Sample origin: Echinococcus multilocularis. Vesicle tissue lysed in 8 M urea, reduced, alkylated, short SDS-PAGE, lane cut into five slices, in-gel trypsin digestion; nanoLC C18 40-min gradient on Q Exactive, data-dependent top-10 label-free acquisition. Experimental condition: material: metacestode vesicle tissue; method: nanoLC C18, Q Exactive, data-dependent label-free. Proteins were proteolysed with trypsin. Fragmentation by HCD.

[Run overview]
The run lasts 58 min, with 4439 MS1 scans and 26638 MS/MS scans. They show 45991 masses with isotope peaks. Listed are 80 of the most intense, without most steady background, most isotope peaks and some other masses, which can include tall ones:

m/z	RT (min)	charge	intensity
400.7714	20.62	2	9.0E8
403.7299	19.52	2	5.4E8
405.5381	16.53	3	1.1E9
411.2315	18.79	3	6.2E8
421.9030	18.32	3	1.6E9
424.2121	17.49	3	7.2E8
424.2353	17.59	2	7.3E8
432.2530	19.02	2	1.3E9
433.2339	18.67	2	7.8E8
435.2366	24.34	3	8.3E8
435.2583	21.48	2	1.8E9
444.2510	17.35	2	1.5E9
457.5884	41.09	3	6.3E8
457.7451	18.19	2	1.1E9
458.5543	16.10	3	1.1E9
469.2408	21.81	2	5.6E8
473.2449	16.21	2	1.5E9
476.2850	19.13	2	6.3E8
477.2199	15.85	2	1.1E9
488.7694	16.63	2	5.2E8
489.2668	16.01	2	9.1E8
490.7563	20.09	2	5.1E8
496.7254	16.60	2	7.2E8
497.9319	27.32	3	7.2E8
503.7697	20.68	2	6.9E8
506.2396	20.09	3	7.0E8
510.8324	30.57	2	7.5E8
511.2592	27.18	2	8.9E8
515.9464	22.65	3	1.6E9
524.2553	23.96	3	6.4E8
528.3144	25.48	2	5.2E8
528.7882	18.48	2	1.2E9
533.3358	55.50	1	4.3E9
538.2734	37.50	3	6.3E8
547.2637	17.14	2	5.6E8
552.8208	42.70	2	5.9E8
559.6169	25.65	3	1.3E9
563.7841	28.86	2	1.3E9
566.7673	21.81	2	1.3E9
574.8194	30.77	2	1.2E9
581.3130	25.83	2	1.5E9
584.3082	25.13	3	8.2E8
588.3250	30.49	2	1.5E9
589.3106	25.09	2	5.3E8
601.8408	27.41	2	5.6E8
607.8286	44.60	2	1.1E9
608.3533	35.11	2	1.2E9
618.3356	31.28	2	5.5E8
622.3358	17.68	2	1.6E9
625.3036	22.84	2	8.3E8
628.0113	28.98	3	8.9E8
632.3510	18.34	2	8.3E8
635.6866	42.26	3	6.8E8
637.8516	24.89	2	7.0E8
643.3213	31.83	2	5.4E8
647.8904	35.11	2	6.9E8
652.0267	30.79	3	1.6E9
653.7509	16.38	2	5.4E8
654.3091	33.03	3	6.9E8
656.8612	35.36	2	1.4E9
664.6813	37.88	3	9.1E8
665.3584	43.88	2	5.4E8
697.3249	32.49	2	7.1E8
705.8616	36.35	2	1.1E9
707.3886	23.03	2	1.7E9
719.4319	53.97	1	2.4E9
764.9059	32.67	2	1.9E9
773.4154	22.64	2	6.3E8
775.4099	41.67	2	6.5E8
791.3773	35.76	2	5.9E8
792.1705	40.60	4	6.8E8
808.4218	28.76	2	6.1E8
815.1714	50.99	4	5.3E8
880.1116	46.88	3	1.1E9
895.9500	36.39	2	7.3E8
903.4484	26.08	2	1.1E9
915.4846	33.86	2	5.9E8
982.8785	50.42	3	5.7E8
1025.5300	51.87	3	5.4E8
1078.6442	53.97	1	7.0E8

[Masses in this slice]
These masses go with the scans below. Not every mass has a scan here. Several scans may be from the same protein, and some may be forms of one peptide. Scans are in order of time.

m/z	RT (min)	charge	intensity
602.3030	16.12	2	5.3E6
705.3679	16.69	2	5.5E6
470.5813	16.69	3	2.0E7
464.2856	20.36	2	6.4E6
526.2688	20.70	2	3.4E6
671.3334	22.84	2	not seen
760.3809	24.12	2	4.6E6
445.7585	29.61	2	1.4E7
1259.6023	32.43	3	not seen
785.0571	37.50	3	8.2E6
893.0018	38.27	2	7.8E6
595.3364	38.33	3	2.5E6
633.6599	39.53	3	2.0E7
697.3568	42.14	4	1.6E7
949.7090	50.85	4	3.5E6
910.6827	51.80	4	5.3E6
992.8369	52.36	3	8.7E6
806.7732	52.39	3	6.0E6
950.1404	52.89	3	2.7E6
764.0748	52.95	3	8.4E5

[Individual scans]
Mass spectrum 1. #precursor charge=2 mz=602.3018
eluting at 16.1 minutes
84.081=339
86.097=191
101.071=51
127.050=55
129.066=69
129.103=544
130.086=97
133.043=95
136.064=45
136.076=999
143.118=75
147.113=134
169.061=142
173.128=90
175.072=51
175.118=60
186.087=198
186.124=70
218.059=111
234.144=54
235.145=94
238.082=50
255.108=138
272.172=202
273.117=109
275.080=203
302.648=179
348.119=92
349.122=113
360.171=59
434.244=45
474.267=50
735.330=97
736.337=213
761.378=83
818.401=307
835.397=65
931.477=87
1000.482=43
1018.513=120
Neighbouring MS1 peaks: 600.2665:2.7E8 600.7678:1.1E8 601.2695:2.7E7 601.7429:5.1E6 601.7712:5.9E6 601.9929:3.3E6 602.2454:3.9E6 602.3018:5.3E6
Annotation: 175.12 y1 +R; 272.17 y2 +P; 761.38 y7; 818.40 y8 +G; 931.48 y9 +L; 1018.51 y10 +S; 186.09 b2 +GQ; 273.12 b3 +S; 169.06 b2-NH3; 255.11 b3-H2O; 86.10 imm(L/I); 101.07 imm(Q)
Proposed sequence: GQSLGGTTTEPR
Certainty: 99%
Source protein: Target of rapamycin complex subunit lst8 (EmuJ_000244250, A0A087W254)

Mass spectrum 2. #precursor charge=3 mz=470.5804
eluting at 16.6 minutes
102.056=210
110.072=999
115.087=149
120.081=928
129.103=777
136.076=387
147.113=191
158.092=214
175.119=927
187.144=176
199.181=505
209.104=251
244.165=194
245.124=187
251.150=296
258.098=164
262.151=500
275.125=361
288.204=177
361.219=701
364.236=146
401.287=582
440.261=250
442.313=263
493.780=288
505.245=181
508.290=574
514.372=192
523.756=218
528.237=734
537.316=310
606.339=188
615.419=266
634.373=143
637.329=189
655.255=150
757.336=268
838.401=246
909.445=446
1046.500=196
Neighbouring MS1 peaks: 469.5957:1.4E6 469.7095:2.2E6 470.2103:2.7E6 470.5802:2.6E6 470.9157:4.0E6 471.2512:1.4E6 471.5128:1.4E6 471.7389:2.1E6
Annotation: 175.12 y1 +R; 262.15 y2 +S; 361.22 y3 +V; 508.29 y4 +F; 637.33 y5 +E; 838.40 y7 +SN; 909.45 y8 +A; 1046.50 y9 +H; 523.76 y9^2; 364.24 b3 +ILH; 251.15 b4^2 +H; 158.09 y1-NH3; 245.12 y2-NH3; 199.18 a2; 209.10 HA internal; 275.13 HH internal; 102.06 imm(E); 110.07 imm(H); 120.08 imm(F)
Proposed sequence: ILHHASNEFVSR
Certainty: 99%
Source protein: N-acyl-aliphatic-L-amino acid amidohydrolase (A0A068YAC3)

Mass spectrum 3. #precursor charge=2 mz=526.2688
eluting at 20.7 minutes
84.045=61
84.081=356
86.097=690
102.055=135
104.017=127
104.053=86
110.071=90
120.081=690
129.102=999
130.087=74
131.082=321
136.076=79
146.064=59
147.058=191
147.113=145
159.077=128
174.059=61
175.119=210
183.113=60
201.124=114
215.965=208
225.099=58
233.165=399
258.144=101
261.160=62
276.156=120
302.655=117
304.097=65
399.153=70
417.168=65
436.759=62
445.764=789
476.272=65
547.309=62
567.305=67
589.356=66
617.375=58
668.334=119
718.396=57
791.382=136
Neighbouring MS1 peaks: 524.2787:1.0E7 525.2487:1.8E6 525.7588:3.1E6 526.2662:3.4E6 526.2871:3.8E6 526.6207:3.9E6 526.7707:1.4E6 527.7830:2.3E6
Annotation: 147.11 y1 +K; 276.16 y2 +E; 547.31 y5 +TAV; 791.38 y7 +ED; 261.16 b2 +FI; 129.10 y1-H2O; 130.09 y1-NH3; 258.14 y2-H2O; 233.17 a2; 84.05 imm(E-H2O); 84.08 imm(K-NH3); 86.10 imm(L/I); 102.06 imm(E); 120.08 imm(F)
Proposed sequence: FIEDTAVEK
Certainty: 98%
Source protein: N-acyl-aliphatic-L-amino acid amidohydrolase (A0A068YAC3)

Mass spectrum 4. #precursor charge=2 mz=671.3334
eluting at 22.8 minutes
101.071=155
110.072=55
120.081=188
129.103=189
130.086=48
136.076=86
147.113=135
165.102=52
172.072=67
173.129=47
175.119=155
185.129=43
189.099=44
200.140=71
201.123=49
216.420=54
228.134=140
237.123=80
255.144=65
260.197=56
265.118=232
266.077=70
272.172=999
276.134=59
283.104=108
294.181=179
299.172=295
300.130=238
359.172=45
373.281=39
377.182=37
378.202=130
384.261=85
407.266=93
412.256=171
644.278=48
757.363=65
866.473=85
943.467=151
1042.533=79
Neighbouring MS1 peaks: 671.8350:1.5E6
Annotation: 175.12 y1 +R; 272.17 y2 +P; 644.28 y5 +C(cam)PD; 757.36 y6 +I; 943.47 y8 +SV; 1042.53 y9 +V; 172.07 b2 +NG; 300.13 b3 +Q; 255.14 y2-NH3; 283.10 b3-NH3; 101.07 imm(Q)
Proposed sequence: NGQVSVIC(cam)PDPR
Certainty: 99%
Source protein: Target of rapamycin complex subunit lst8 (EmuJ_000244250, A0A087W254)

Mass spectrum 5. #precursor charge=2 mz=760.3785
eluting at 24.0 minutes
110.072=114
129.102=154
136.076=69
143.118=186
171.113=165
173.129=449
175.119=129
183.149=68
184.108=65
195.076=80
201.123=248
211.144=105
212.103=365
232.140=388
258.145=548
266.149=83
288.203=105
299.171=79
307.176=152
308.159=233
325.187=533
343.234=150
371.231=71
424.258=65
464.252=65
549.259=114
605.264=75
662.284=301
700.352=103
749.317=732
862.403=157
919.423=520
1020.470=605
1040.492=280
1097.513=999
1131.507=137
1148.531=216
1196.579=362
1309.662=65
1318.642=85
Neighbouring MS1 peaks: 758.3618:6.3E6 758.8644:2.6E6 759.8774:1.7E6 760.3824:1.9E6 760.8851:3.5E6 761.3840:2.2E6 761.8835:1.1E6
Annotation: 175.12 y1 +R; 232.14 y2 +G; 605.26 y6; 662.28 y7 +G; 749.32 y8 +S; 862.40 y9 +I; 919.42 y10 +G; 1020.47 y11 +T; 1148.53 y12 +Q; 1318.64 y14 +GL; 201.12 b2 +SI; 258.15 b3 +G; 371.23 b4 +L; 1131.51 y12-NH3; 173.13 a2; 343.23 a4; 143.12 IG-CO internal; 171.11 IG internal; 299.17 GLQ internal
Proposed sequence: SIGLQTGISGGSNDGR selected as M+1
Certainty: 99%
Source protein: N-acyl-aliphatic-L-amino acid amidohydrolase (A0A068YAC3)

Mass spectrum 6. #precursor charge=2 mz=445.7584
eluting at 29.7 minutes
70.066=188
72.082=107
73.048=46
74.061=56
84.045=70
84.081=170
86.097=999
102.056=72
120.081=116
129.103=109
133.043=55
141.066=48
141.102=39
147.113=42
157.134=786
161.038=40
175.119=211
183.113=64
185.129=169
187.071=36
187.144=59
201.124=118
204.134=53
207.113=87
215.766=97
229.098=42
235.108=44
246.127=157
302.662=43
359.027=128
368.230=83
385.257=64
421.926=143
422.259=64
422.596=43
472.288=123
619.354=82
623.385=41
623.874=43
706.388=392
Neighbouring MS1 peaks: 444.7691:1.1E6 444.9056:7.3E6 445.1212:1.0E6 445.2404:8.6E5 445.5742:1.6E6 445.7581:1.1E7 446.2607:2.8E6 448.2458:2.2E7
Annotation: 175.12 y1 +R; 385.26 y3 +PL; 472.29 y4 +S; 619.35 y5 +F; 706.39 y6 +S; 185.13 b2 +AI; 368.23 y3-NH3; 157.13 a2; 183.11 IS-H2O internal; 201.12 IS internal; 207.11 SF-CO internal; 235.11 SF internal; 70.07 imm(P); 86.10 imm(L/I); 120.08 imm(F)
Proposed sequence: AISFSPLR
Certainty: 99%
Source protein: N-acyl-aliphatic-L-amino acid amidohydrolase (A0A068YAC3)

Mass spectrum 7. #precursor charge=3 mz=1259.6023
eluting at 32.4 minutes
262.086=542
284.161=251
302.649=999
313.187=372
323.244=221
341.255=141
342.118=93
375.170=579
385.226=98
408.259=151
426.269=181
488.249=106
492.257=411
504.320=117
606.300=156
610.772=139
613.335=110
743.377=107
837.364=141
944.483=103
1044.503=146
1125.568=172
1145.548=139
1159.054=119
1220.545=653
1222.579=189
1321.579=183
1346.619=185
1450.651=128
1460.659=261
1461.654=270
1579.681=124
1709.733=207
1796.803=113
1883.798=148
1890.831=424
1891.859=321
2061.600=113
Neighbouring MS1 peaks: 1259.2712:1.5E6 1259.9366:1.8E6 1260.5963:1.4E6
Annotation: nothing assigned
Proposed sequence: unknown

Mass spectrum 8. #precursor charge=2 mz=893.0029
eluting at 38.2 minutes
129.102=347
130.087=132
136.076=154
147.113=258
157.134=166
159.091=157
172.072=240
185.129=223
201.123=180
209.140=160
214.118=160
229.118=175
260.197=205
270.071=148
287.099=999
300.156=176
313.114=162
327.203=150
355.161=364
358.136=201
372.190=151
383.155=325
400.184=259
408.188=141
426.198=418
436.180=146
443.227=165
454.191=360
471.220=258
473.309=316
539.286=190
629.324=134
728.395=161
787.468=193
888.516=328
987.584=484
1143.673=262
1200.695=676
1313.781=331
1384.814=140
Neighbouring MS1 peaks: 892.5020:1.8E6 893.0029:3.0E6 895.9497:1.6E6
Annotation: 147.11 y1 +K; 260.20 y2 +I; 473.31 y4 +NV; 787.47 y7 +SNI; 888.52 y8 +T; 987.58 y9 +V; 1143.67 y11 +GV; 1200.70 y12 +G; 1313.78 y13 +L; 1384.81 y14 +A; 172.07 b2 +GN; 287.10 b3 +D; 400.18 b4 +L; 471.22 b5 +A; 129.10 y1-H2O; 130.09 y1-NH3; 270.07 b3-NH3; 383.16 b4-NH3; 454.19 b5-NH3; 372.19 a4; 443.23 a5; 157.13 LA-CO internal; 185.13 LA internal; 201.12 VT internal; 214.12 NV internal; 229.12 DL internal; 300.16 DLA internal; 327.20 INV internal
Proposed sequence: GNDLALGGVVTSNINVIK selected as M+1
Certainty: 99%
Source protein: N-acyl-aliphatic-L-amino acid amidohydrolase (A0A068YAC3)

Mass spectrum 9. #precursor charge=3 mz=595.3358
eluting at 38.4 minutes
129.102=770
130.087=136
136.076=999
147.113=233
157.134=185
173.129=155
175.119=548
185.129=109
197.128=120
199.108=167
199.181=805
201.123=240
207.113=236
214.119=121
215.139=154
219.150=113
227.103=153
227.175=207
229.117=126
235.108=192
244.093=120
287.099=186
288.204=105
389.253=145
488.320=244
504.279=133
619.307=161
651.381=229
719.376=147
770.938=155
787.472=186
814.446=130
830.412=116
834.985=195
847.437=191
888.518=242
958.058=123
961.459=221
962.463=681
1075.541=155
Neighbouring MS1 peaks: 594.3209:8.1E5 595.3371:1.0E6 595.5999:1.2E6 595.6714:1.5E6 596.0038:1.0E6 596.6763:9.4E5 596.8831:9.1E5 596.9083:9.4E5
Annotation: 147.11 y1 +K; 787.47 y7; 888.52 y8 +T; 287.10 b3 +GND; 129.10 y1-H2O; 130.09 y1-NH3
Proposed sequence: GNDLALGGVVTSNINVIK
Certainty: 60%
Source protein: N-acyl-aliphatic-L-amino acid amidohydrolase (A0A068YAC3), if the peptide is right

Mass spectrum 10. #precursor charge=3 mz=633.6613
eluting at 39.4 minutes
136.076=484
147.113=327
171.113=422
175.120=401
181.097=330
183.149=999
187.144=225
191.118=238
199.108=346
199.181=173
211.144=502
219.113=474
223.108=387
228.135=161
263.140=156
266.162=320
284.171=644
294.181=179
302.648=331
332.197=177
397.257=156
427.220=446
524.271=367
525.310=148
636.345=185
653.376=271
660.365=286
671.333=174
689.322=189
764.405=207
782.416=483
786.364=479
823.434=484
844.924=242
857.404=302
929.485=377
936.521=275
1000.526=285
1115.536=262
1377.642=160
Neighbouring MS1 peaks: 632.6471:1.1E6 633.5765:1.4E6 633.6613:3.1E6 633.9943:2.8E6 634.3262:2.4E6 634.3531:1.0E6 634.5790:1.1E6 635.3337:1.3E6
Annotation: 147.11 y1 +K; 284.17 y2 +H; 397.26 y3 +I; 525.31 y4 +Q; 653.38 y5 +Q; 782.42 y6 +E; 929.49 y7 +F; 1000.53 y8 +A; 1115.54 y9 +D; 1377.64 y11 +DF; 689.32 y11^2; 844.92 y14^2 +PTL; 211.14 b2 +LP; 266.16 y2-H2O; 636.35 y5-NH3; 764.41 y6-H2O; 183.15 a2; 171.11 PT-CO internal; 181.10 PT-H2O internal; 191.12 AF-CO internal; 199.11 PT internal; 219.11 AF internal; 427.22 PTLD internal; 524.27 PPTLD internal
Proposed sequence: LPPTLDFDAFEQQIHK
Certainty: 99%
Source protein: N-acyl-aliphatic-L-amino acid amidohydrolase (A0A068YAC3)

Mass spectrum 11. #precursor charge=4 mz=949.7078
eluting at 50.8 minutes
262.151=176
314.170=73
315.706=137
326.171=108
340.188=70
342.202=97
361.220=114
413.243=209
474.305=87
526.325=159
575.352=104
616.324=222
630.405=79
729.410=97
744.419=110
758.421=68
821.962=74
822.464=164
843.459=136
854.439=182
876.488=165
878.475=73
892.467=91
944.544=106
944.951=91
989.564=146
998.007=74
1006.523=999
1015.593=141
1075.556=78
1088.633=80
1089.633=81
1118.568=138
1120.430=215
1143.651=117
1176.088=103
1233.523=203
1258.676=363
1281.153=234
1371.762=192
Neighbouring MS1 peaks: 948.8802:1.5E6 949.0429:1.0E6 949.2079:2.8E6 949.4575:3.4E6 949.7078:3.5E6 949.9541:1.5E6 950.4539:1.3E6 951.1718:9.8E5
Annotation: 630.41 y5; 315.71 y5^2; 843.46 y13^2; 1006.52 y16^2 +PND; 1118.57 y18^2 +SH; 1176.09 y19^2 +D; 1281.15 y21^2 +PI; 854.44 y21^3; 1120.43 b11; 1233.52 b12 +I; 892.47 y14-NH3^2; 998.01 y16-NH3^2; 944.95 parent-NH3^4; 326.17 DIP internal
Proposed sequence: DMGTYGHGSVDIPIDSHPNDVWWNILEDVLSRR selected as M+2
Certainty: 60%
Source protein: N-acyl-aliphatic-L-amino acid amidohydrolase (A0A068YAC3), if the peptide is right

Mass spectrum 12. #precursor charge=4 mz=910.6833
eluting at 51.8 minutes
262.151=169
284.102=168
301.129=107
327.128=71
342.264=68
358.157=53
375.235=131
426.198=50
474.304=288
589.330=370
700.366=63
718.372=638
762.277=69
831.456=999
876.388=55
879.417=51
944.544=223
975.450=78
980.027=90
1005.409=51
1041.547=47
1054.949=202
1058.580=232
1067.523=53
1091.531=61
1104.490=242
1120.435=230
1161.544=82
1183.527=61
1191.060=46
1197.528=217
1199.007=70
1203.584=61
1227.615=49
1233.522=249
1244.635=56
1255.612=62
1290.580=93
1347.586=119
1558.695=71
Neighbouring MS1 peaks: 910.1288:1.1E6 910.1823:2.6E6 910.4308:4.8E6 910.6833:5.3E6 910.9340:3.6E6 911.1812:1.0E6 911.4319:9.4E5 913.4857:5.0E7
Annotation: 262.15 y2 +SR; 375.24 y3 +L; 474.30 y4 +V; 589.33 y5 +D; 718.37 y6 +E; 831.46 y7 +L; 944.54 y8 +I; 1058.58 y9 +N; 1005.41 b10; 1120.44 b11 +D; 1233.52 b12 +I; 1558.70 b15 +PID; 1054.95 b20^2; 1104.49 b21^2 +V; 1197.53 b22^2 +W; 1347.59 b24^2 +WN; 700.37 y6-H2O; 1041.55 y9-NH3; 301.13 WN internal; 327.13 PND internal; 426.20 PNDV internal
Proposed sequence: DMGTYGHGSVDIPIDSHPNDVWWNILEDVLSR selected as M+2
Certainty: 99%
Source protein: N-acyl-aliphatic-L-amino acid amidohydrolase (A0A068YAC3)

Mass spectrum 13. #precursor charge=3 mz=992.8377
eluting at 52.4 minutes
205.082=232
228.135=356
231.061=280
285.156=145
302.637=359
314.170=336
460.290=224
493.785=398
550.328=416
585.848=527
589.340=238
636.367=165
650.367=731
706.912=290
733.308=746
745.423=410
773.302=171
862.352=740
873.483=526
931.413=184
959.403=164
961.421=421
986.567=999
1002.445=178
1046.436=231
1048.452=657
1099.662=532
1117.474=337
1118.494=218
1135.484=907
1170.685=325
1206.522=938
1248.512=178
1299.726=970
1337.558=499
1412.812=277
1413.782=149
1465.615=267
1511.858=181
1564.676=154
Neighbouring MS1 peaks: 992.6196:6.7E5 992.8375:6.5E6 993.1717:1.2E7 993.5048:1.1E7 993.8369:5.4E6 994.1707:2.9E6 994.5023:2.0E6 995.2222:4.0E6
Annotation: 205.08 y2 +DA; 733.31 y6; 862.35 y7 +E; 961.42 y8 +V; 1048.45 y9 +S; 1135.48 y10 +S; 1206.52 y11 +A; 1337.56 y12 +M; 1465.62 y13 +Q; 1564.68 y14 +V; 460.29 b4; 589.34 b5 +E; 745.42 b7 +GV; 873.48 b8 +Q; 986.57 b9 +I; 493.79 b9^2; 550.33 b10^2 +L; 1170.69 b11 +A; 585.85 b11^2; 1299.73 b12 +E; 650.37 b12^2; 1412.81 b13 +I; 706.91 b13^2; 1117.47 y10-H2O; 228.14 VQ internal; 231.06 DD internal; 285.16 GVQ internal; 314.17 LAE internal
Proposed sequence: KAFLEGVQILAEIVQMASSVERQEDDA
Certainty: 99%
Source protein: N-acyl-aliphatic-L-amino acid amidohydrolase (A0A068YAC3)

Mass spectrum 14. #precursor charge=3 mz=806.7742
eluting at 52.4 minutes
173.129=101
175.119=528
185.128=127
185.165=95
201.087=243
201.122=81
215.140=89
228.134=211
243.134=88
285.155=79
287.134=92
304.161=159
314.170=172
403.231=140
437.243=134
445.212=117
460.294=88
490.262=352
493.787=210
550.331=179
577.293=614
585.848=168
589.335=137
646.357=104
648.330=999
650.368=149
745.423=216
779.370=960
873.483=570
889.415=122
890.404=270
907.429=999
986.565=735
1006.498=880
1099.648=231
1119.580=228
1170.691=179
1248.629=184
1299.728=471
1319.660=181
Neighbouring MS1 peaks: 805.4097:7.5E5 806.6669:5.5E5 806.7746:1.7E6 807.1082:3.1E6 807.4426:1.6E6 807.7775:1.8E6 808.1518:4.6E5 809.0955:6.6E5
Compared with scan 13, this peptide measures about 558.19 Da lighter. The peaks in common include that scan's b8, b9, b9^2, b10^2, b11, b11^2, b12 and b12^2. Moved by the same mass: scan 13's y6 to 175.12 (y1 here), y7 to 304.16 (y2 here), y8 to 403.23 (y3 here), y9 to 490.26 (y4 here), y10 to 577.29 (y5 here).
Annotation: 175.12 y1 +R; 304.16 y2 +E; 403.23 y3 +V; 490.26 y4 +S; 577.29 y5 +S; 648.33 y6 +A; 779.37 y7 +M; 907.43 y8 +Q; 1006.50 y9 +V; 1119.58 y10 +I; 1248.63 y11 +E; 1319.66 y12 +A; 460.29 b4; 589.34 b5 +E; 646.36 b6 +G; 745.42 b7 +V; 873.48 b8 +Q; 437.24 b8^2; 986.57 b9 +I; 493.79 b9^2; 1099.65 b10 +L; 550.33 b10^2; 1170.69 b11 +A; 585.85 b11^2; 1299.73 b12 +E; 650.37 b12^2; 287.13 y2-NH3; 889.42 y8-H2O; 890.40 y8-NH3; 445.21 y8-H2O^2; 185.13 LA internal; 201.09 AE internal; 215.14 LE-CO internal; 228.13 VQ internal; 243.13 LE internal; 285.16 GVQ internal; 314.17 LAE internal
Proposed sequence: KAFLEGVQILAEIVQMASSVER
Certainty: 99%
Source protein: N-acyl-aliphatic-L-amino acid amidohydrolase (A0A068YAC3)

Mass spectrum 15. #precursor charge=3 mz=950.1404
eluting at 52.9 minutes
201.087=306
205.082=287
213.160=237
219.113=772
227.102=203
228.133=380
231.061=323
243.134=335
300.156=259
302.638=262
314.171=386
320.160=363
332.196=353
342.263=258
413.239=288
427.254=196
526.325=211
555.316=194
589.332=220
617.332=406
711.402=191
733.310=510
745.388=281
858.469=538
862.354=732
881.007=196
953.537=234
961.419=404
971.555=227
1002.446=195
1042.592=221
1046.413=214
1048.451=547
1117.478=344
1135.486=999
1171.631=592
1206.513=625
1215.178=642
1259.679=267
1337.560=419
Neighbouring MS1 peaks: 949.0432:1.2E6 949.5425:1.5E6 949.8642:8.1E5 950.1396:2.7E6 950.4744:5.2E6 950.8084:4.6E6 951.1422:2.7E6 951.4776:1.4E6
Relative to scan 13, this peptide measures about 128.09 Da lighter. Shared peaks include that scan's y2, y6, y7, y8, y9, y10, y11 and y12. Shifted by that mass: that scan's b4 to 332.20 (b3 here), b7 to 617.33 (b6 here), b8 to 745.39 (b7 here), b9 to 858.47 (b8 here), b11 to 1042.59 (b10 here).
Annotation: 205.08 y2 +DA; 733.31 y6; 862.35 y7 +E; 961.42 y8 +V; 1048.45 y9 +S; 1135.49 y10 +S; 1206.51 y11 +A; 1337.56 y12 +M; 219.11 b2 +AF; 332.20 b3 +L; 617.33 b6 +EGV; 745.39 b7 +Q; 858.47 b8 +I; 971.56 b9 +L; 1042.59 b10 +A; 1171.63 b11 +E; 1117.48 y10-H2O; 953.54 b9-H2O; 589.33 a6; 201.09 AE internal; 213.16 IV internal; 228.13 VQ internal; 231.06 DD internal; 243.13 LE internal; 300.16 LEG internal; 314.17 LAE internal; 413.24 AEIV internal; 427.25 ILAE internal
Proposed sequence: AFLEGVQILAEIVQMASSVERQEDDA
Certainty: 99%
Source protein: N-acyl-aliphatic-L-amino acid amidohydrolase (A0A068YAC3)

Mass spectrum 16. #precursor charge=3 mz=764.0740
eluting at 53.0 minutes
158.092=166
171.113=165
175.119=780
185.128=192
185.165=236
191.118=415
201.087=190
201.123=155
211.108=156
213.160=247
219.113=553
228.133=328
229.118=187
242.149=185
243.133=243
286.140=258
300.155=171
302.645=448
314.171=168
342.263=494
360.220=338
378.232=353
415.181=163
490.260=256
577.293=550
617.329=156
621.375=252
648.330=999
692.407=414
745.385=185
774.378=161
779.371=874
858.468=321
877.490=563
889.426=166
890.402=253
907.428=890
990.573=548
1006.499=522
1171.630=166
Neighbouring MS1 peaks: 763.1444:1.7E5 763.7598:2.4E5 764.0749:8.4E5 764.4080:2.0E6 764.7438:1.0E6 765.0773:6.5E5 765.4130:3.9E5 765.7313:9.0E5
Relative to scan 14, the neutral mass is about 128.10 Da lighter. Shared peaks include scan 14's y1, y4, y5, y6, y7, y8 and y9. Shifted by that mass: that scan's b7 to 617.33 (b6 here), b8 to 745.39 (b7 here), b9 to 858.47 (b8 here), b12 to 1171.63 (b11 here).
Annotation: 175.12 y1 +R; 490.26 y4 +SVE; 577.29 y5 +S; 648.33 y6 +A; 779.37 y7 +M; 907.43 y8 +Q; 1006.50 y9 +V; 219.11 b2 +AF; 617.33 b6; 745.39 b7 +Q; 858.47 b8 +I; 1171.63 b11 +LAE; 158.09 y1-NH3; 889.43 y8-H2O; 890.40 y8-NH3; 191.12 a2; 185.13 LA internal; 185.17 IV-CO internal; 201.09 AE internal; 201.12 VE-CO internal; 211.11 VE-H2O internal; 213.16 IV internal; 228.13 VQ internal; 229.12 VE internal; 242.15 QI internal; 243.13 LE internal; 286.14 EGV internal; 300.16 LEG internal; 314.17 LAE internal
Proposed sequence: AFLEGVQILAEIVQMASSVER
Certainty: 99%
Source protein: N-acyl-aliphatic-L-amino acid amidohydrolase (A0A068YAC3)

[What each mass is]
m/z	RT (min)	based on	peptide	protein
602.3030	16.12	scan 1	GQSLGGTTTEPR	Target of rapamycin complex subunit lst8 (A0A087W254)
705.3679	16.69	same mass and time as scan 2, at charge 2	ILHHASNEFVSR	N-acyl-aliphatic-L-amino acid amidohydrolase (A0A068YAC3)
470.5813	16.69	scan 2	ILHHASNEFVSR	N-acyl-aliphatic-L-amino acid amidohydrolase (A0A068YAC3)
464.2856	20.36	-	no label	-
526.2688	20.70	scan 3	FIEDTAVEK	N-acyl-aliphatic-L-amino acid amidohydrolase (A0A068YAC3)
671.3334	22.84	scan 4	NGQVSVIC(cam)PDPR	Target of rapamycin complex subunit lst8 (A0A087W254)
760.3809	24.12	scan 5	SIGLQTGISGGSNDGR selected as M+1	N-acyl-aliphatic-L-amino acid amidohydrolase (A0A068YAC3)
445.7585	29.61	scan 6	AISFSPLR	N-acyl-aliphatic-L-amino acid amidohydrolase (A0A068YAC3)
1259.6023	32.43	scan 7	no label	-
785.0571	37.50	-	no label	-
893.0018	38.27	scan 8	GNDLALGGVVTSNINVIK selected as M+1	N-acyl-aliphatic-L-amino acid amidohydrolase (A0A068YAC3)
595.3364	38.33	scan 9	GNDLALGGVVTSNINVIK (uncertain)	N-acyl-aliphatic-L-amino acid amidohydrolase (A0A068YAC3), if the peptide is right
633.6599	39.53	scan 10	LPPTLDFDAFEQQIHK	N-acyl-aliphatic-L-amino acid amidohydrolase (A0A068YAC3)
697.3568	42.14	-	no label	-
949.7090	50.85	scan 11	DMGTYGHGSVDIPIDSHPNDVWWNILEDVLSRR selected as M+2 (uncertain)	N-acyl-aliphatic-L-amino acid amidohydrolase (A0A068YAC3), if the peptide is right
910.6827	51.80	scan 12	DMGTYGHGSVDIPIDSHPNDVWWNILEDVLSR selected as M+2	N-acyl-aliphatic-L-amino acid amidohydrolase (A0A068YAC3)
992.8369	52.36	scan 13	KAFLEGVQILAEIVQMASSVERQEDDA	N-acyl-aliphatic-L-amino acid amidohydrolase (A0A068YAC3)
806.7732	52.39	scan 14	KAFLEGVQILAEIVQMASSVER	N-acyl-aliphatic-L-amino acid amidohydrolase (A0A068YAC3)
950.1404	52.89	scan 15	AFLEGVQILAEIVQMASSVERQEDDA	N-acyl-aliphatic-L-amino acid amidohydrolase (A0A068YAC3)
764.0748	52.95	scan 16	AFLEGVQILAEIVQMASSVER	N-acyl-aliphatic-L-amino acid amidohydrolase (A0A068YAC3)

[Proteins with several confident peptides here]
- Scans 1 and 4: 2 peptides of Target of rapamycin complex subunit lst8 (EmuJ_000244250, A0A087W254). These scans cover residues 158-169 and 297-308 of its 333 residues.
- Scans 2, 3, 5, 6, 8, 10, 12, 13, 14, 15 and 16: 11 peptides of N-acyl-aliphatic-L-amino acid amidohydrolase (A0A068YAC3). These scans cover residues 223-231, 255-272, 292-307, 324-355, 357-372, 390-397 and 401-439 of its 439 residues. Scans 9 and 11 may belong here too.